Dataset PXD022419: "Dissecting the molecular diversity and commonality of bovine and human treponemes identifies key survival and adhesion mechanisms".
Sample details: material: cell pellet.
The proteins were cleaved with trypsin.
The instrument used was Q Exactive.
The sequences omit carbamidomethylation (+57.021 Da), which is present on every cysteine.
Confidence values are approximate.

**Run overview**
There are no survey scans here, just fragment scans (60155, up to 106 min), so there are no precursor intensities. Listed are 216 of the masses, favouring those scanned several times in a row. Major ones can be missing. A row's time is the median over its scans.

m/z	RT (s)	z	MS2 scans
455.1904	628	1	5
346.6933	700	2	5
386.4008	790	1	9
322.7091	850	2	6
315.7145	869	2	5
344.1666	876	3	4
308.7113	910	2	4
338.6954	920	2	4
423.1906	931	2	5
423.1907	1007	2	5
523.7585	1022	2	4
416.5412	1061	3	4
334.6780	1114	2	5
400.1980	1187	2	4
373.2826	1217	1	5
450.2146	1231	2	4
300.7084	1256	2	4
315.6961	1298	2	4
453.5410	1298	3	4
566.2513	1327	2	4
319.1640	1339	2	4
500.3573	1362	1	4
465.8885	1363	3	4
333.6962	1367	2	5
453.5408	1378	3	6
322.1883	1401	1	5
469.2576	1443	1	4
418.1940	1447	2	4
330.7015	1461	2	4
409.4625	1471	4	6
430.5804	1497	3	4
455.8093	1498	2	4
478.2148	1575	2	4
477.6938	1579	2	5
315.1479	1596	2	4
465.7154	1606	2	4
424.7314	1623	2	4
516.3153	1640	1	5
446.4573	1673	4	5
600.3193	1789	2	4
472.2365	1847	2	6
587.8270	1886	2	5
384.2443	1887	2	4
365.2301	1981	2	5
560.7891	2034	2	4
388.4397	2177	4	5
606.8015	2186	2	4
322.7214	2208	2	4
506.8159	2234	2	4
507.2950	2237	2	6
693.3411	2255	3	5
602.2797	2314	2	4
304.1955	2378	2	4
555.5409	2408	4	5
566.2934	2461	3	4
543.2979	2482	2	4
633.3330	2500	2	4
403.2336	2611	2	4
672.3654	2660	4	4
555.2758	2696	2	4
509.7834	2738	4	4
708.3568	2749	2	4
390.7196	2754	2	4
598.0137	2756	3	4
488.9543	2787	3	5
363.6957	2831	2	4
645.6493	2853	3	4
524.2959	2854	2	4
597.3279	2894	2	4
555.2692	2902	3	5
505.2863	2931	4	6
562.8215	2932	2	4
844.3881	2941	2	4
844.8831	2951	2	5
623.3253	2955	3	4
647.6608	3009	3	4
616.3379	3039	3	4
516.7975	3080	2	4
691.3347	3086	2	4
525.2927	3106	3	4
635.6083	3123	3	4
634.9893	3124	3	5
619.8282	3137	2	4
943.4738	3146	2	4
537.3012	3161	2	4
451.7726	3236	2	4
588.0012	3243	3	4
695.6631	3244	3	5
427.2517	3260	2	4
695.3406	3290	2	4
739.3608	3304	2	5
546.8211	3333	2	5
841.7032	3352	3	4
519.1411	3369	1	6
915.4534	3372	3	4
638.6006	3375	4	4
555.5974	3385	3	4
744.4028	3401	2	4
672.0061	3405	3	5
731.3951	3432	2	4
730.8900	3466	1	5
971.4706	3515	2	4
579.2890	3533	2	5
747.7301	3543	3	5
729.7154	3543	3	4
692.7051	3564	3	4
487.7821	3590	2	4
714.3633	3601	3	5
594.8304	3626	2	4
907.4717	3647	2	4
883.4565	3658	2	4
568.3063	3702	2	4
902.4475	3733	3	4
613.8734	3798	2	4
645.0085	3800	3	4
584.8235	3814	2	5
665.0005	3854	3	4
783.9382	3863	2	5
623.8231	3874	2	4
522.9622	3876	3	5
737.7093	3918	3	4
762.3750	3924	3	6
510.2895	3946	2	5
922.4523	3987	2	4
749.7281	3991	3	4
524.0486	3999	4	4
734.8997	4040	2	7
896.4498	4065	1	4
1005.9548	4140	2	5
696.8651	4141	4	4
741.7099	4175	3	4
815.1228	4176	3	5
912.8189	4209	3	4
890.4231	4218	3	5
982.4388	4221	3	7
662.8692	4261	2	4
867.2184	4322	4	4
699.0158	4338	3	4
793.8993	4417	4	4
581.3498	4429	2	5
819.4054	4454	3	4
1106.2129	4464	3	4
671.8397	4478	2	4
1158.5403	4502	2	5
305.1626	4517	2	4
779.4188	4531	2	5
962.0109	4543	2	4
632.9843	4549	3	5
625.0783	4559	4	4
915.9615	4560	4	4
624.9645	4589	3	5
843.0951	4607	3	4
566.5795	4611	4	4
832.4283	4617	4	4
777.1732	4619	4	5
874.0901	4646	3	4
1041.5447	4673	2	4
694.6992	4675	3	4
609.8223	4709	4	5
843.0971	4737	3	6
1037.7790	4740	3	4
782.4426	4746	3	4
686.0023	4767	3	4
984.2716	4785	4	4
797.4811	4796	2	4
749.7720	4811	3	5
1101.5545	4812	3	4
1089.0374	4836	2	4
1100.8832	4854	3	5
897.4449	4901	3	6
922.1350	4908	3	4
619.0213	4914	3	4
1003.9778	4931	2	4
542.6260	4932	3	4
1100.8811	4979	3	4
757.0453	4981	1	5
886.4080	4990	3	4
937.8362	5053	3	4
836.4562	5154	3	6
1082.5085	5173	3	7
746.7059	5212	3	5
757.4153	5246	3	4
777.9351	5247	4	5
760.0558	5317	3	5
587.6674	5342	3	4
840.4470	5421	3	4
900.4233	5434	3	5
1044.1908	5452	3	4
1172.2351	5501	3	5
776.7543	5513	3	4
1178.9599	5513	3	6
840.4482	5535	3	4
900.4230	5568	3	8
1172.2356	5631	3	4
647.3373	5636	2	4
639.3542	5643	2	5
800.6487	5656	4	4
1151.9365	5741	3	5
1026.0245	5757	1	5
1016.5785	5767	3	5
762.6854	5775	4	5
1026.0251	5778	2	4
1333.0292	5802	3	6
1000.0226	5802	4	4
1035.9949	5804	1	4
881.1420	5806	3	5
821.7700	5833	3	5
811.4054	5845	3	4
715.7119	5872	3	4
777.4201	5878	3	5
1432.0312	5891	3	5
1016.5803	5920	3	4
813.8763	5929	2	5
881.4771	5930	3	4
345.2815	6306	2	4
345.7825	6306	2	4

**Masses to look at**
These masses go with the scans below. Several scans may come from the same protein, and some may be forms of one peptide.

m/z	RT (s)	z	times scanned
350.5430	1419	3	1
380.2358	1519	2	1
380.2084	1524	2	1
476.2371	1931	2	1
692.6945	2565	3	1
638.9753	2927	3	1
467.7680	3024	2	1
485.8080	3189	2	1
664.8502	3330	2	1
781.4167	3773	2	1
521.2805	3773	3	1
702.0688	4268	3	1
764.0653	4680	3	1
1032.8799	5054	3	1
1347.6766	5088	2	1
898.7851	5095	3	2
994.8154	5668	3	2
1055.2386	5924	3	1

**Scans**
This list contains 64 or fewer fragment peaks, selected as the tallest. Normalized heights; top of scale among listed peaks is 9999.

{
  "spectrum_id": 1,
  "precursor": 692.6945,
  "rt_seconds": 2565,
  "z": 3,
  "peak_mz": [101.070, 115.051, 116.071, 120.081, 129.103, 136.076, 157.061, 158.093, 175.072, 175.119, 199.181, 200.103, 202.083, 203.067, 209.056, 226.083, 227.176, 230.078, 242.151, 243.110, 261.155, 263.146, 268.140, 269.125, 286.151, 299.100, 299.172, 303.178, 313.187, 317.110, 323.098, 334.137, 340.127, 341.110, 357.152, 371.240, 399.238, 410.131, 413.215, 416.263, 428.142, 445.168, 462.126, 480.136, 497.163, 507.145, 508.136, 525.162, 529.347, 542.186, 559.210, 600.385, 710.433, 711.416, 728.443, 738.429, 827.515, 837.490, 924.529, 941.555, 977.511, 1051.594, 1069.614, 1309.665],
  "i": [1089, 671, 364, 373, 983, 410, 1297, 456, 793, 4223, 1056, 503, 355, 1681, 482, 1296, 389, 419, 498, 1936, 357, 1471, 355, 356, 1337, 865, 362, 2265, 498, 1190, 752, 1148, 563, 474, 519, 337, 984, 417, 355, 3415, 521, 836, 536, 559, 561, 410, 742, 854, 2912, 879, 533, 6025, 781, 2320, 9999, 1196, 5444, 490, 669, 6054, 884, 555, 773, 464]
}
Peptide call: ILEEGTSQQIFTAPKEER (prob. 60%)
Annotated peaks: 101.070 immonium Q | 120.081 immonium F | 158.093 y1-NH3 | 175.119 y1 | 199.181 a2 | 227.176 b2 | 286.151 y2-H2O | 977.511 y8
Probably mixed in: SDNQNVQALLQR, 2+, precursor 693.36. Ions: 203.067 b2 | 303.178 y2 | 317.110 b3 | 416.263 y3 | 445.168 b4 | 529.347 y4 | 559.210 b5 | 600.385 y5 | 728.443 y6 | 827.515 y7 | 941.555 y8 | 1069.614 y9

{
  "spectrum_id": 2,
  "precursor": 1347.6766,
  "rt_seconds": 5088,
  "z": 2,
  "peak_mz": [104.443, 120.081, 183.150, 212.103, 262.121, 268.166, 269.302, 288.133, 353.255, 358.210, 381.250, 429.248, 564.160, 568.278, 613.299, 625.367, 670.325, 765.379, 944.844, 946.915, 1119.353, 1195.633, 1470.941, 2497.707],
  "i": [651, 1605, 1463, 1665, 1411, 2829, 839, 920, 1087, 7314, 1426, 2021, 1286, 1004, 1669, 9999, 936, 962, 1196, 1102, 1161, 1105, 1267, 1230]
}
Peptide call: GTFNPLGLIGPDADMYMYIPVAPNK (prob. 60%)
Annotated peaks: 120.081 immonium F | 212.103 internal-NP | 262.121 internal-FN | 268.166 internal-PLG | 288.133 b3-H2O | 358.210 y3 | 381.250 internal-PLGL | 429.248 y4 | 613.299 b6-NH3 | 625.367 y6 | 670.325 b7-NH3 | 1195.633 y10

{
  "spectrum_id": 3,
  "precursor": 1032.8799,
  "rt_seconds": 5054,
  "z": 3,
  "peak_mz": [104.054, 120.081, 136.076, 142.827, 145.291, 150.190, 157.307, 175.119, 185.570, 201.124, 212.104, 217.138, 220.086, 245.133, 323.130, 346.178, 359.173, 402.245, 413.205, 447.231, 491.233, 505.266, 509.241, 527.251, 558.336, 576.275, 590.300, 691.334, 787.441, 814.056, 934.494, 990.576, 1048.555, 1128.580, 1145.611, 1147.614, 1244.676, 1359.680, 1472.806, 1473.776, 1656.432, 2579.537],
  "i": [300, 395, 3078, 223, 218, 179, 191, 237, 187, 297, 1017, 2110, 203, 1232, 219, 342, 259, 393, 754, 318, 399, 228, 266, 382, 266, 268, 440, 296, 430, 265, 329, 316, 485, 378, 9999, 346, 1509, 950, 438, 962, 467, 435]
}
Peptide call: MIYTVTINPSLDYIIDVPNFQTGVLNR (prob. 90%)
Annotated peaks: 104.054 immonium M | 120.081 immonium F | 136.076 immonium Y | 175.119 y1 | 201.124 internal-TV | 212.104 internal-NP | 217.138 a2 | 245.133 b2 | 359.173 internal-PNF | 402.245 y3 | 413.205 internal-PSLD | 491.233 b4-H2O | 505.266 internal-LDYI | 509.241 b4 | 558.336 y5 | 590.300 b5-H2O | 787.441 y7 | 934.494 y8 | 1048.555 y9 | 1128.580 y10-NH3 | 1145.611 y10 | 1244.676 y11 | 1359.680 y12 | 1472.806 y13

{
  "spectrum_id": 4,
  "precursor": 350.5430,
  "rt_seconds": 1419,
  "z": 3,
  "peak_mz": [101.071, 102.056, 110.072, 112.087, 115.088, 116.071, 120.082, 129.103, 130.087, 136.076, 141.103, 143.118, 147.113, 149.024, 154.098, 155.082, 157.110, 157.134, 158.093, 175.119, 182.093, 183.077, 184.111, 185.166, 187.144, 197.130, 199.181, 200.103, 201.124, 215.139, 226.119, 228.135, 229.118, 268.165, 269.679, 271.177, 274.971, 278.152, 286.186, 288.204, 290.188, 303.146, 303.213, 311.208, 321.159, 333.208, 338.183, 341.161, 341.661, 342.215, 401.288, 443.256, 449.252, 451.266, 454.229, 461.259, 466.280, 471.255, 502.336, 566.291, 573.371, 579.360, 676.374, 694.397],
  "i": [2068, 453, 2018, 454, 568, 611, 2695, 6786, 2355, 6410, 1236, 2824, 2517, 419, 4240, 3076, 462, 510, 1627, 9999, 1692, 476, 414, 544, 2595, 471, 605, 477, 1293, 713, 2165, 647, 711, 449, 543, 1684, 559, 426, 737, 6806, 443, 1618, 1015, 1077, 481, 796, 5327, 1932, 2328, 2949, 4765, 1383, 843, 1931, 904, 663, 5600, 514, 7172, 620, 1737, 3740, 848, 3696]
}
Peptide call: KGGLDLYRK (prob. 99%)
Annotated peaks: 112.087 immonium R-NH3 | 129.103 y1-H2O | 130.087 y1-NH3 | 136.076 immonium Y | 147.113 y1 | 226.119 b3-NH3 | 228.135 internal-GGL | 286.186 y2-NH3 | 290.188 y4^2+ | 303.213 y2 | 443.256 b8-H2O^2+ | 449.252 y3-NH3 | 454.229 b5-NH3 | 461.259 y8^2+ | 466.280 y3 | 471.255 b5 | 579.360 y4 | 676.374 y5-H2O | 694.397 y5

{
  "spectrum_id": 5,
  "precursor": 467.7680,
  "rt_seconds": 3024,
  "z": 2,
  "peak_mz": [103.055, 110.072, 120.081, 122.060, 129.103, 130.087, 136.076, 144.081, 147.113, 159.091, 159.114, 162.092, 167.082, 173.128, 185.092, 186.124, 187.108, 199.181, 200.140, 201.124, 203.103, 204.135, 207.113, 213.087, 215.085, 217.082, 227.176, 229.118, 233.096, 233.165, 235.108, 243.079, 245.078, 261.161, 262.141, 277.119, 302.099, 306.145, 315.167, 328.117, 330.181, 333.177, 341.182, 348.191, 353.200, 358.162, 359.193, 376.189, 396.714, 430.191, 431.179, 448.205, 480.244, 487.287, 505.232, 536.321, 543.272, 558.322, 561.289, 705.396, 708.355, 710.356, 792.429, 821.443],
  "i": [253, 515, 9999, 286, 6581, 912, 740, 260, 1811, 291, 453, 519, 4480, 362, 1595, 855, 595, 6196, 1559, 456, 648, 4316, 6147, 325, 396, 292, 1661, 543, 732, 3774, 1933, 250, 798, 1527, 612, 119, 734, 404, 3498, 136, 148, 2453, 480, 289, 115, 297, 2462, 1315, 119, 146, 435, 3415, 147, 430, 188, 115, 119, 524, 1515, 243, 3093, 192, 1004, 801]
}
Peptide call: ILFIDEGK (prob. 99%)
Annotated peaks: 120.081 immonium F | 129.103 y1-H2O | 130.087 y1-NH3 | 147.113 y1 | 186.124 y2-H2O | 187.108 y2-NH3 | 199.181 a2 | 201.124 internal-ID-CO | 204.135 y2 | 217.082 internal-DE-CO | 227.176 b2 | 229.118 internal-ID | 233.165 internal-LF-CO | 245.078 internal-DE | 261.161 internal-LF | 302.099 internal-DEG | 315.167 y3-H2O | 333.177 y3 | 358.162 internal-IDE | 376.189 internal-FID | 430.191 y4-H2O | 431.179 y4-NH3 | 448.205 y4 | 505.232 internal-FIDE | 561.289 y5 | 708.355 y6 | 821.443 y7
Probably mixed in: EMSFISFAKPDK, 3+, precursor 467.24. Ions: 262.141 y2 | 359.193 y3 | 487.287 y4 | 705.396 y6 | 792.429 y7

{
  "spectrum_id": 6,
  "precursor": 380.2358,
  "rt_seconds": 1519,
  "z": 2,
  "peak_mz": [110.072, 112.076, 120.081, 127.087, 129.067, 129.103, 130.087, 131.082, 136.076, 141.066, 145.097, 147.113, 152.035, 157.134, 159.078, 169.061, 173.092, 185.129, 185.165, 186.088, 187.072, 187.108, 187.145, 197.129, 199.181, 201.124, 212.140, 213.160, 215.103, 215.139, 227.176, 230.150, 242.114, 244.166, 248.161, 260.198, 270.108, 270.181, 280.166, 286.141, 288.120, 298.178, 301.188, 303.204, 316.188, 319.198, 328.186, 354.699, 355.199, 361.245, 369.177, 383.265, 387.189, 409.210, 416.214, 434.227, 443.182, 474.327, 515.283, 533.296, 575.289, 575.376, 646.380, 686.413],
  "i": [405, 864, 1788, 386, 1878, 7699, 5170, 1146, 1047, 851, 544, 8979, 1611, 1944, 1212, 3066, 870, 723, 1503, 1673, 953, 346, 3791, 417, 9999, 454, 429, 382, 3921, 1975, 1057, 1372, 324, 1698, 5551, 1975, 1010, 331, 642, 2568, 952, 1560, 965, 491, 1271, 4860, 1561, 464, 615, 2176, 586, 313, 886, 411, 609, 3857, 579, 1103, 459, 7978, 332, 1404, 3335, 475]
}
Peptide call: IIVDATK (prob. 98%)
Annotated peaks: 129.103 y1-H2O | 130.087 y1-NH3 | 145.097 internal-AT-CO | 147.113 y1 | 159.078 internal-DA-CO | 173.092 internal-AT | 185.165 internal-IV-CO | 187.072 internal-DA | 187.108 internal-VD-CO | 199.181 a2 | 213.160 internal-IV | 215.103 internal-VD | 227.176 b2 | 230.150 y2-H2O | 248.161 y2 | 270.108 internal-DAT-H2O | 286.141 internal-VDA | 288.120 internal-DAT | 301.188 y3-H2O | 319.198 y3 | 328.186 internal-IVD | 387.189 internal-VDAT | 416.214 y4-H2O | 434.227 y4 | 515.283 y5-H2O | 533.296 y5 | 646.380 y6

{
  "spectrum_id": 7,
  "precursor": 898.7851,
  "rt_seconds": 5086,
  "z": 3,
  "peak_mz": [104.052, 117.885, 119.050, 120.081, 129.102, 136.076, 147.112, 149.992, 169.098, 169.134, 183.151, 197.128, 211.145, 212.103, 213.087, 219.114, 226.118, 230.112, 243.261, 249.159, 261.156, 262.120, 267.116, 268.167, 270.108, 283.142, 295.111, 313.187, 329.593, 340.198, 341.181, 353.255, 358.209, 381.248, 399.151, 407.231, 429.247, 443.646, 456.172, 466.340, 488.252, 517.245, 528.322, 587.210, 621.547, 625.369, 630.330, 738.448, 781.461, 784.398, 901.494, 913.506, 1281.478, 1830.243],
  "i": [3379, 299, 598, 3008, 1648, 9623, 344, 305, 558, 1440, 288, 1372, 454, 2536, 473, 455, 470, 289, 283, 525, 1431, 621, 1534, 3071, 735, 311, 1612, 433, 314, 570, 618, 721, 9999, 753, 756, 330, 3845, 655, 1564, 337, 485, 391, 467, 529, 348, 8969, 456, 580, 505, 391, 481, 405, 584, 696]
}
Peptide call: GTFNPLGLIGPDADMYMYIPVAPNK (prob. 90%)
Annotated peaks: 104.052 immonium M | 120.081 immonium F | 129.102 y1-H2O | 136.076 immonium Y | 147.112 y1 | 169.098 internal-AP | 169.134 internal-PV-CO | 183.151 internal-PL-CO | 197.128 internal-PV | 211.145 internal-PL | 212.103 internal-NP | 213.087 internal-PD | 261.156 y2 | 262.120 internal-FN | 267.116 internal-MY-CO | 268.167 internal-PLG | 270.108 internal-GPD | 283.142 internal-APN | 295.111 internal-MY | 313.187 y6^2+ | 340.198 y3-H2O | 341.181 y3-NH3 | 358.209 y3 | 381.248 internal-PLGL | 399.151 internal-PDAD | 429.247 y4 | 517.245 b5 | 528.322 y5 | 625.369 y6 | 630.330 b6 | 738.448 y7 | 913.506 b9

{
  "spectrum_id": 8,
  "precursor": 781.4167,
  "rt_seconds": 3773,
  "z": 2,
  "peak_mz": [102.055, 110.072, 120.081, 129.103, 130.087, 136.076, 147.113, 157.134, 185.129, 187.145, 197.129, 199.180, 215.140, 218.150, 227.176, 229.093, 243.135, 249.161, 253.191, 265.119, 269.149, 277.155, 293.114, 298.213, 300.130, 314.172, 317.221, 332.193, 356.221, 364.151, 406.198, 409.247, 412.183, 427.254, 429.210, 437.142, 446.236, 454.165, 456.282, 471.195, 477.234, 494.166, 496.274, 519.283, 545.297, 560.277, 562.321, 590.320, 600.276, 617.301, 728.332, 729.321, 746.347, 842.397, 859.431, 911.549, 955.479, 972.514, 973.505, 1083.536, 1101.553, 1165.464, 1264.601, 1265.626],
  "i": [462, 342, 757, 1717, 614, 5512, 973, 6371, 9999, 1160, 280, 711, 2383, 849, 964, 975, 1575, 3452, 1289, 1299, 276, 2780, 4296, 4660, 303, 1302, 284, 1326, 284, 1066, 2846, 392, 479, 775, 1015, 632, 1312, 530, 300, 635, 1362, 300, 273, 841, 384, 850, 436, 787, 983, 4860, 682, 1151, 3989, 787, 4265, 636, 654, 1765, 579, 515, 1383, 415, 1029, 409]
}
Peptide call: ALLYEILEGNNNAK (prob. 99%)
Annotated peaks: 102.055 immonium E | 129.103 y1-H2O | 130.087 y1-NH3 | 136.076 immonium Y | 147.113 y1 | 157.134 a2 | 185.129 b2 | 199.180 internal-LL-CO | 215.140 internal-EI-CO | 218.150 y2 | 227.176 internal-LL | 229.093 internal-NN | 243.135 internal-EI | 249.161 internal-LY-CO | 265.119 internal-YE-CO | 277.155 internal-LY | 293.114 internal-YE | 298.213 b3 | 300.130 internal-NNA | 332.193 y3 | 356.221 internal-EIL | 406.198 internal-LYE | 429.210 y4-NH3 | 446.236 y4 | 519.283 internal-LLYE | 560.277 y5 | 562.321 a5 | 590.320 b5 | 600.276 y6-NH3 | 617.301 y6 | 728.332 y7-H2O | 729.321 y7-NH3 | 746.347 y7 | 842.397 y8-NH3 | 859.431 y8 | 955.479 y9-NH3 | 972.514 y9 | 1083.536 y10-H2O | 1101.553 y10

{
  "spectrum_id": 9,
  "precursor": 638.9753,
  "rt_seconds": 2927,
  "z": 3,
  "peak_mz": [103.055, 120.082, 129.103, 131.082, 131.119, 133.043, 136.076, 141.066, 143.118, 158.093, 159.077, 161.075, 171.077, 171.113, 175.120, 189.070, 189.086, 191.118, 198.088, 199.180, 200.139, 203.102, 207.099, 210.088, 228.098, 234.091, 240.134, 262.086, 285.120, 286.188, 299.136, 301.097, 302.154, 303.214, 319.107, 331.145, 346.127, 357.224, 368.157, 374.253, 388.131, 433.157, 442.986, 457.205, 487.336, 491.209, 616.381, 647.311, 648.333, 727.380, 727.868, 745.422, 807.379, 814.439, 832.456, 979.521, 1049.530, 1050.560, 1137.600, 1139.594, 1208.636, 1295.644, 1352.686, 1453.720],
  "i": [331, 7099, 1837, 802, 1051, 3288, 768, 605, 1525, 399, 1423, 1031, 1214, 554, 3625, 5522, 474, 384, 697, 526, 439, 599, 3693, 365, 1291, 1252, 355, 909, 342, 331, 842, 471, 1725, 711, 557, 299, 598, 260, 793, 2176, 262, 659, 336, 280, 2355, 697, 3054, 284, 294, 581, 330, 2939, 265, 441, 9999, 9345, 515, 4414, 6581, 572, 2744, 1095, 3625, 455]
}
Peptide call: MGLCTGSASAFSEELAKR (prob. 99%)
Annotated peaks: 120.082 immonium F | 131.082 internal-TG-CO | 133.043 immonium C(cam) | 141.066 internal-TG-H2O | 143.118 internal-GL-CO | 158.093 y1-NH3 | 159.077 internal-TG | 161.075 a2 | 171.113 internal-GL | 175.120 y1 | 189.070 b2 | 200.139 internal-AK | 234.091 internal-CT-CO | 262.086 internal-CT | 286.188 y2-NH3 | 301.097 internal-CTG-H2O | 302.154 b3 | 303.214 y2 | 319.107 internal-CTG | 331.145 internal-GLC | 346.127 internal-SEE | 357.224 y3-NH3 | 374.253 y3 | 487.336 y4 | 616.381 y5 | 648.333 y12^2+ | 727.380 y14^2+ | 745.422 y6 | 807.379 y15^2+ | 814.439 y7-H2O | 832.456 y7 | 979.521 y8 | 1050.560 y9 | 1137.600 y10 | 1208.636 y11 | 1295.644 y12 | 1352.686 y13 | 1453.720 y14

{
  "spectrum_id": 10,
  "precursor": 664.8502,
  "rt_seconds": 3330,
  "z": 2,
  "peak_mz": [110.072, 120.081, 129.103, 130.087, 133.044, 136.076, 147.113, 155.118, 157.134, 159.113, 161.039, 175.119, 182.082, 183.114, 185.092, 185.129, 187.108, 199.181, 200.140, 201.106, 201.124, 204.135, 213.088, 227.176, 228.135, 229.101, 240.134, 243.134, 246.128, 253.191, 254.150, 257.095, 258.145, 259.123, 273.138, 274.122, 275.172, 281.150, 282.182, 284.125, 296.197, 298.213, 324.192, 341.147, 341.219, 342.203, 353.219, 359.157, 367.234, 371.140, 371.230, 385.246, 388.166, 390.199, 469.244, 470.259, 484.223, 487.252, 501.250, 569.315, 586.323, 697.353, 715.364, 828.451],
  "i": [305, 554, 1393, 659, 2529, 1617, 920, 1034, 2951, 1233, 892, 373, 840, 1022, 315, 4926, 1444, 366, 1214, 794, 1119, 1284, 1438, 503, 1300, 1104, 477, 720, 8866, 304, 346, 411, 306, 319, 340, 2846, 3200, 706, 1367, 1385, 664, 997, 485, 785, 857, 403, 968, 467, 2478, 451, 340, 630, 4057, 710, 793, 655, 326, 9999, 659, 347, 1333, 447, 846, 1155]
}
Peptide call: CLNLLEVPDAGK (prob. 99%)
Annotated peaks: 129.103 y1-H2O | 130.087 y1-NH3 | 133.044 a1 | 147.113 y1 | 185.092 internal-PD-CO | 187.108 y2-NH3 | 199.181 internal-LL-CO | 200.140 internal-LN-CO | 204.135 y2 | 213.088 internal-PD | 227.176 internal-LL | 228.135 internal-LN | 243.134 internal-LE | 246.128 a2 | 258.145 y3-NH3 | 274.122 b2 | 275.172 y3 | 284.125 internal-PDA | 324.192 internal-LEV-H2O | 341.147 internal-PDAG | 341.219 internal-LNL | 342.203 internal-LEV | 371.140 b3-NH3 | 388.166 b3 | 390.199 y4 | 469.244 y5-H2O | 470.259 internal-NLLE | 484.223 b4-NH3 | 487.252 y5 | 501.250 b4 | 586.323 y6 | 697.353 y7-H2O | 715.364 y7 | 828.451 y8

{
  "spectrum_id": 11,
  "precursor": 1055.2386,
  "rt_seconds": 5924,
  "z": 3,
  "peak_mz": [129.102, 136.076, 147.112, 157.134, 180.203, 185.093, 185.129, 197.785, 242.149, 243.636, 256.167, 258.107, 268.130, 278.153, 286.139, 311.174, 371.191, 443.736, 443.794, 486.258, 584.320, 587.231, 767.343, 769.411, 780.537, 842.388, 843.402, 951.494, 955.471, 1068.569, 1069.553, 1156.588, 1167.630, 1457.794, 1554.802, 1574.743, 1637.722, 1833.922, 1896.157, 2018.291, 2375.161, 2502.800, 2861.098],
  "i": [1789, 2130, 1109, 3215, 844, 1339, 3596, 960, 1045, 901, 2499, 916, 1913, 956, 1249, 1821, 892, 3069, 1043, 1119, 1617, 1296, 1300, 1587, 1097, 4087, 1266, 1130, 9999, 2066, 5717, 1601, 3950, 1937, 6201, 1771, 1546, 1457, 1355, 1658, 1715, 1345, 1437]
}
Peptide call: IAALQDDDILVLAGSIPSTLSSTLYVDIMK via the M+1 peak (prob. 90%)
Annotated peaks: 129.102 y1-H2O | 136.076 immonium Y | 147.112 y1 | 157.134 a2 | 185.093 internal-PS | 185.129 b2 | 242.149 internal-LQ | 256.167 b3 | 268.130 internal-PST-H2O | 278.153 y2 | 286.139 internal-PST | 486.258 internal-PSTLS | 842.388 b8 | 955.471 b9 | 1068.569 b10 | 1069.553 y9 | 1156.588 y10 | 1167.630 b11 | 1554.802 y14

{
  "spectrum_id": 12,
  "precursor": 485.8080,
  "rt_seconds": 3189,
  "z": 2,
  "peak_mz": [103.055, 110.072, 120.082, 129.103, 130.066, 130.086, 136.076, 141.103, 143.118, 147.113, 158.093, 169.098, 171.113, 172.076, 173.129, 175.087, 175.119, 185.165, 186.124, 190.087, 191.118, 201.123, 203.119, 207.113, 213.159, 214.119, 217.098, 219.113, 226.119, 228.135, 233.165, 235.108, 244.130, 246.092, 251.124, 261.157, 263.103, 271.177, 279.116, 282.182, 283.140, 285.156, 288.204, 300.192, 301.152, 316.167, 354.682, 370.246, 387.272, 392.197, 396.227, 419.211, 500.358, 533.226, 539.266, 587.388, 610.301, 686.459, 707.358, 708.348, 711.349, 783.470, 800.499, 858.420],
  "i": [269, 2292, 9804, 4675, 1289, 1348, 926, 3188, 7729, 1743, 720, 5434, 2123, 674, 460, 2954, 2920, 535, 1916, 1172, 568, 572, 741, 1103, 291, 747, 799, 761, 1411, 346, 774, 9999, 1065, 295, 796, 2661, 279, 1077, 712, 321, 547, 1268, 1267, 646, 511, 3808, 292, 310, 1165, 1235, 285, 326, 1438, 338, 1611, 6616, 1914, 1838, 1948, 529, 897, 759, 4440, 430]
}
Peptide call: GINVSLVLR (prob. 99%)
Annotated peaks: 143.118 a2 | 158.093 y1-NH3 | 171.113 b2 | 175.119 y1 | 271.177 y2-NH3 | 282.182 internal-VSL-H2O | 283.140 internal-NVS-H2O | 285.156 b3 | 288.204 y2 | 300.192 internal-VSL | 301.152 internal-NVS | 370.246 y3-NH3 | 387.272 y3 | 500.358 y4 | 587.388 y5 | 686.459 y6 | 783.470 y7-NH3 | 800.499 y7
Probably mixed in: DFPAFMNK, 2+, precursor 485.23. Ions: 147.113 y1 | 261.157 y2 | 263.103 b2 | 392.197 y3 | 539.266 y4 | 610.301 y5 | 707.358 y6

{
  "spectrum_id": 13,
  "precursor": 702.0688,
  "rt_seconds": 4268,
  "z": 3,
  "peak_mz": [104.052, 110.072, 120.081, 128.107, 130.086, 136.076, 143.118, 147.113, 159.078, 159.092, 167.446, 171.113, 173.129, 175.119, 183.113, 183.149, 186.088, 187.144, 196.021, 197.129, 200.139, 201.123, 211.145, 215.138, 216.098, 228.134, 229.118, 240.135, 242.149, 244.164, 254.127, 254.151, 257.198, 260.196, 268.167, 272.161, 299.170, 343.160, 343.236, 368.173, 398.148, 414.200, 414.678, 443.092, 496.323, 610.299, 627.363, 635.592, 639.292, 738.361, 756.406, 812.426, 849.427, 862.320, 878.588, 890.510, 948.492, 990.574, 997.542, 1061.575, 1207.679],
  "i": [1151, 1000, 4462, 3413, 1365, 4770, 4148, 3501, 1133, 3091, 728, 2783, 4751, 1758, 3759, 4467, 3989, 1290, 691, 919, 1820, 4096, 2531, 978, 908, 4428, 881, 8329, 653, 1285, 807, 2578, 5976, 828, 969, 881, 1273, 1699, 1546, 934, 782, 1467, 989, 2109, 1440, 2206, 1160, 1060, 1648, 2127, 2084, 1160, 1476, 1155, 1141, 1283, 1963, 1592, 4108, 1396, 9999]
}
Peptide call: VTGIANLDLPLGAIEMHVIK (prob. 90%)
Annotated peaks: 104.052 immonium M | 110.072 immonium H | 130.086 y1-NH3 | 147.113 y1 | 173.129 a2 | 183.113 b2-H2O | 201.123 b2 | 240.135 b3-H2O | 242.149 internal-GIA | 254.151 internal-TGI-H2O | 260.196 y2 | 268.167 internal-PLG | 272.161 internal-TGI | 299.170 internal-IAN | 343.160 internal-NLD | 368.173 internal-MHV | 398.148 internal-EMH | 414.200 internal-ANLD | 496.323 y4 | 627.363 y5 | 756.406 y6 | 997.542 y9 | 1207.679 y11

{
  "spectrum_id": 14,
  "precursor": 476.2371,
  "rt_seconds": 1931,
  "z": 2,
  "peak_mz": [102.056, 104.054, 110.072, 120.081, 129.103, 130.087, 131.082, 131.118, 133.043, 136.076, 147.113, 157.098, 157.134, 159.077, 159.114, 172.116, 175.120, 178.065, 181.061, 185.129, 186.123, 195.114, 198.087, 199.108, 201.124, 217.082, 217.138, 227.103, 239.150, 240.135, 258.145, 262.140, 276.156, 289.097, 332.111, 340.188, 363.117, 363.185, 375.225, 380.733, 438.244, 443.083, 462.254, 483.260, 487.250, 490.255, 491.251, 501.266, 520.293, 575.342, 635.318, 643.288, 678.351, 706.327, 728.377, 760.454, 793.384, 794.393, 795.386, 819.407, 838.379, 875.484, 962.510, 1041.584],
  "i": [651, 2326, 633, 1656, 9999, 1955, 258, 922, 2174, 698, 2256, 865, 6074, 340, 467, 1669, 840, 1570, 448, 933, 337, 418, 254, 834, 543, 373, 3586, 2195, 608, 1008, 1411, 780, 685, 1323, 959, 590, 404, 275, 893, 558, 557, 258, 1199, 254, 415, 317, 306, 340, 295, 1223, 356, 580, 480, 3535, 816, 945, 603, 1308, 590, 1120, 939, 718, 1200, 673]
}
Peptide call: ICAMLSEK (prob. 90%)
Annotated peaks: 102.056 immonium E | 104.054 immonium M | 129.103 y1-H2O | 130.087 y1-NH3 | 133.043 immonium C(cam) | 147.113 y1 | 258.145 y2-H2O | 276.156 y2 | 363.185 y3 | 678.351 y6 | 838.379 y7

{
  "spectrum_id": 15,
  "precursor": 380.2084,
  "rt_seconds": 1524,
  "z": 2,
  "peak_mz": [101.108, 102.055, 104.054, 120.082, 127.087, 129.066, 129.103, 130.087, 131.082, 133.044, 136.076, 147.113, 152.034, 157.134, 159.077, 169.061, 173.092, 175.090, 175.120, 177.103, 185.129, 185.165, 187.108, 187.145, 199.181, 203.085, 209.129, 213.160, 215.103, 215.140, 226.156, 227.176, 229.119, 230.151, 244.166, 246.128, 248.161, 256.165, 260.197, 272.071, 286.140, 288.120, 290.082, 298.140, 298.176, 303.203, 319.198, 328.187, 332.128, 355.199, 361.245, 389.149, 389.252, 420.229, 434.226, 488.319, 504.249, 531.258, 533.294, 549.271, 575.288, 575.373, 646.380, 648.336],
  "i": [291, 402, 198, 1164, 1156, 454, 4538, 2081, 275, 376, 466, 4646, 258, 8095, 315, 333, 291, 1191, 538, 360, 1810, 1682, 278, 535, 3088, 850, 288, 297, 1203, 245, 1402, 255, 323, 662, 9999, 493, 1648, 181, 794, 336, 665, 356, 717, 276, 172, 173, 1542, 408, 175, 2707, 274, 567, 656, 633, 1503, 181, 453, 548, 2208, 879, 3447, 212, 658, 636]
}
Peptide call: ALAMEPK (prob. 90%)
Annotated peaks: 101.108 immonium K | 102.055 immonium E | 104.054 immonium M | 129.103 y1-H2O | 130.087 y1-NH3 | 147.113 y1 | 157.134 a2 | 175.090 internal-AM-CO | 185.129 b2 | 203.085 internal-AM | 226.156 y2-H2O | 244.166 y2 | 256.165 b3 | 332.128 internal-AME | 355.199 y3-H2O | 504.249 y4 | 575.288 y5

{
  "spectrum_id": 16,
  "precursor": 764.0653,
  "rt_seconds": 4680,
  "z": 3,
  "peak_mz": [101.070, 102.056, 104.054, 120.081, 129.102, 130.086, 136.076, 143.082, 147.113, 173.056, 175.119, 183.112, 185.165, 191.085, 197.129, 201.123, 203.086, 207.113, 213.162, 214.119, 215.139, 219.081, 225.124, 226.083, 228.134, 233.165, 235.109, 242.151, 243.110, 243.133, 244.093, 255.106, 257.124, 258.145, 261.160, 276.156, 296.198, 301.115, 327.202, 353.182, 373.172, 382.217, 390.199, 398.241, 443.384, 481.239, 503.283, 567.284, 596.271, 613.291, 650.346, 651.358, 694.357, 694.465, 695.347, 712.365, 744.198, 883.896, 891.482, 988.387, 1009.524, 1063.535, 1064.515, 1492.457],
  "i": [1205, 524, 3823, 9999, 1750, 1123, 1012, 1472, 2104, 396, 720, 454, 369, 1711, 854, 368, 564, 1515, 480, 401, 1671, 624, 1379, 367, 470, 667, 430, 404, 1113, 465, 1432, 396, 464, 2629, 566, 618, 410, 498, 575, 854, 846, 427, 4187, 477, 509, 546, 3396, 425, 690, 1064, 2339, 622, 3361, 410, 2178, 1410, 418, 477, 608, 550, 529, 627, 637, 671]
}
Peptide call: ELGAQNVLISMAGDGALFINEK (prob. 99%)
Annotated peaks: 101.070 immonium Q | 102.056 a1 | 104.054 immonium M | 120.081 immonium F | 129.102 y1-H2O | 130.086 y1-NH3 | 147.113 y1 | 173.056 internal-GD | 183.112 internal-IS-H2O | 191.085 internal-SM-CO | 201.123 internal-IS | 203.086 internal-MA | 214.119 internal-NV | 215.139 a2 | 219.081 internal-SM | 225.124 b2-H2O | 226.083 internal-NE-H2O | 228.134 internal-IN | 233.165 internal-LF-CO | 242.151 internal-LGA | 243.110 internal-QN | 243.133 b2 | 244.093 internal-NE | 257.124 internal-GAQ | 258.145 y2-H2O | 261.160 internal-LF | 276.156 y2 | 301.115 internal-AGDG | 327.202 internal-NVL | 353.182 b4-H2O | 373.172 y3-NH3 | 382.217 y6^2+ | 390.199 y3 | 481.239 b5-H2O | 503.283 y4 | 596.271 b6-NH3 | 613.291 b6 | 650.346 y5 | 694.357 b7-H2O | 695.347 b7-NH3 | 712.365 b7 | 891.482 y8 | 1063.535 y10

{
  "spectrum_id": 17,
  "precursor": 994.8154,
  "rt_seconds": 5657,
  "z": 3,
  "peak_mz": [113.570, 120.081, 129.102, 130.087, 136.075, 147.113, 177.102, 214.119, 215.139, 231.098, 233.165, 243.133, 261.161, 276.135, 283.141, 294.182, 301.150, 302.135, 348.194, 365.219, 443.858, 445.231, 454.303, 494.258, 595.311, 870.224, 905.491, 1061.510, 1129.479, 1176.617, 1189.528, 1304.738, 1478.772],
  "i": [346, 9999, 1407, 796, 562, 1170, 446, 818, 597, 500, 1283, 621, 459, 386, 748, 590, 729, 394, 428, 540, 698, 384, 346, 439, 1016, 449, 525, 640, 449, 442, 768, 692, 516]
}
Peptide call: VNSVGAGDSMVAGFIAGFLETNSYTEAFK (prob. 90%)
Annotated peaks: 120.081 immonium F | 129.102 y1-H2O | 130.087 y1-NH3 | 136.075 immonium Y | 147.113 y1 | 214.119 b2 | 215.139 internal-LE-CO | 231.098 internal-ET | 233.165 internal-FI-CO | 243.133 internal-LE | 261.161 internal-FI | 276.135 internal-AGF | 283.141 b3-H2O | 294.182 y2 | 301.150 b3 | 302.135 internal-TEA | 348.194 y3-NH3 | 365.219 y3 | 494.258 y4 | 595.311 y5 | 1189.528 y10

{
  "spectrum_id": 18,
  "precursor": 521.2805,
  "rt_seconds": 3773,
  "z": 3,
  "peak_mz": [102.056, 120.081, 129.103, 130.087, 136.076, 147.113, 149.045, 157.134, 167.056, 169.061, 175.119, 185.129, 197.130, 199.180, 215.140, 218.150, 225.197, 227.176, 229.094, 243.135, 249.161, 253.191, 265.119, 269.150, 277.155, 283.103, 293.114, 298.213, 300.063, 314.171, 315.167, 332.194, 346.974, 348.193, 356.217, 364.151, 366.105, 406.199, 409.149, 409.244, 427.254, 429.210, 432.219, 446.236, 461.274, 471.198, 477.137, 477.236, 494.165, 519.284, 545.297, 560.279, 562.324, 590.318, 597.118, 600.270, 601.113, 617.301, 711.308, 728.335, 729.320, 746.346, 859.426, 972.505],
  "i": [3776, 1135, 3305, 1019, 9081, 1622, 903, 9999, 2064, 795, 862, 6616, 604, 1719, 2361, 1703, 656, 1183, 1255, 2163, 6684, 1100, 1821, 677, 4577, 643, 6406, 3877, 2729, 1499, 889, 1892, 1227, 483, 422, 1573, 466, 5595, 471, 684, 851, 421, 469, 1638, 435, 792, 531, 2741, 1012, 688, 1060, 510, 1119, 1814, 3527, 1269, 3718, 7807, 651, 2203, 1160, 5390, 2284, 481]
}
Same neutral mass as scan 8, in a different charge state and at about the same time. Shared peaks include scan 8's y2, y3, y4, y5, y6, y7, y8 and y9.
Peptide call: ALLYEILEGNNNAK (prob. 99%)
Annotated peaks: 102.056 immonium E | 129.103 y1-H2O | 130.087 y1-NH3 | 136.076 immonium Y | 147.113 y1 | 157.134 a2 | 185.129 b2 | 199.180 internal-LL-CO | 215.140 internal-EI-CO | 218.150 y2 | 227.176 internal-LL | 229.094 internal-NN | 243.135 internal-EI | 249.161 internal-LY-CO | 265.119 internal-YE-CO | 277.155 internal-LY | 293.114 internal-YE | 298.213 b3 | 315.167 y3-NH3 | 332.194 y3 | 356.217 internal-EIL | 406.199 internal-LYE | 429.210 y4-NH3 | 446.236 y4 | 461.274 b4 | 519.284 internal-LLYE | 560.279 y5 | 562.324 a5 | 590.318 b5 | 600.270 y6-NH3 | 617.301 y6 | 728.335 y7-H2O | 729.320 y7-NH3 | 746.346 y7 | 859.426 y8 | 972.505 y9

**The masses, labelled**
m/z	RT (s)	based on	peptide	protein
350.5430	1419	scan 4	KGGLDLYRK	Amino acid ABC transporter ATP-binding protein (A0AAE6IRY5)
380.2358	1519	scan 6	IIVDATK	fruK
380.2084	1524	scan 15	ALAMEPK	Amino acid ABC transporter ATP-binding protein (A0AAE6IRY5)
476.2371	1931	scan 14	ICAMLSEK	fruK
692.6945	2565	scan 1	ILEEGTSQQIFTAPKEER (uncertain)	Amino acid ABC transporter ATP-binding protein (A0AAE6IRY5), if the peptide is right
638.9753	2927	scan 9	MGLCTGSASAFSEELAKR	fruK
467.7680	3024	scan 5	ILFIDEGK	Amino acid ABC transporter ATP-binding protein (A0AAE6IRY5)
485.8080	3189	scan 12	GINVSLVLR	fruK
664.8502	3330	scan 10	CLNLLEVPDAGK	Amino acid ABC transporter ATP-binding protein (A0AAE6IRY5)
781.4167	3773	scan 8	ALLYEILEGNNNAK	Outer membrane-associated lipoprotein TP0453 domain-containing protein (A0A0B7GSF9)
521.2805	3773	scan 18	ALLYEILEGNNNAK	Outer membrane-associated lipoprotein TP0453 domain-containing protein (A0A0B7GSF9)
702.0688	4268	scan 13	VTGIANLDLPLGAIEMHVIK	Outer membrane-associated lipoprotein TP0453 domain-containing protein (A0A0B7GSF9)
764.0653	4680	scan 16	ELGAQNVLISMAGDGALFINEK	fruK
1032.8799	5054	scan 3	MIYTVTINPSLDYIIDVPNFQTGVLNR	fruK
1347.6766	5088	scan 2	GTFNPLGLIGPDADMYMYIPVAPNK (uncertain)	Outer membrane-associated lipoprotein TP0453 domain-containing protein (A0A0B7GSF9), if the peptide is right
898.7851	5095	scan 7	GTFNPLGLIGPDADMYMYIPVAPNK	Outer membrane-associated lipoprotein TP0453 domain-containing protein (A0A0B7GSF9)
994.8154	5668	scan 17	VNSVGAGDSMVAGFIAGFLETNSYTEAFK	fruK
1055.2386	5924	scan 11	IAALQDDDILVLAGSIPSTLSSTLYVDIMK via the M+1 peak	fruK

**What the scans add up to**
- Scans 3, 6, 9, 11, 12, 14, 16 and 17: 8 peptides of 1-phosphofructokinase (fruK, A0A0B7GSE7, Treponema phagedenis). These scans cover residues 1-27, 39-47, 67-74, 121-150, 159-165, 209-230 and 244-290 of its 304 residues.
- Scans 4, 5, 10 and 15: 4 peptides of Amino acid ABC transporter ATP-binding protein (FUT82_03690, A0AAE6IRY5, Treponema phagedenis). These scans cover residues 46-57, 73-81, 154-160 and 210-217 of its 245 residues. Scan 1 may belong here too.
- Scans 7, 8, 13 and 18: 3 peptides of Outer membrane-associated lipoprotein TP0453 domain-containing protein (TPHV1_20066, A0A0B7GSF9, Treponema phagedenis). These scans cover residues 29-67 and 200-219 of its 284 residues. Scan 2 may belong here too.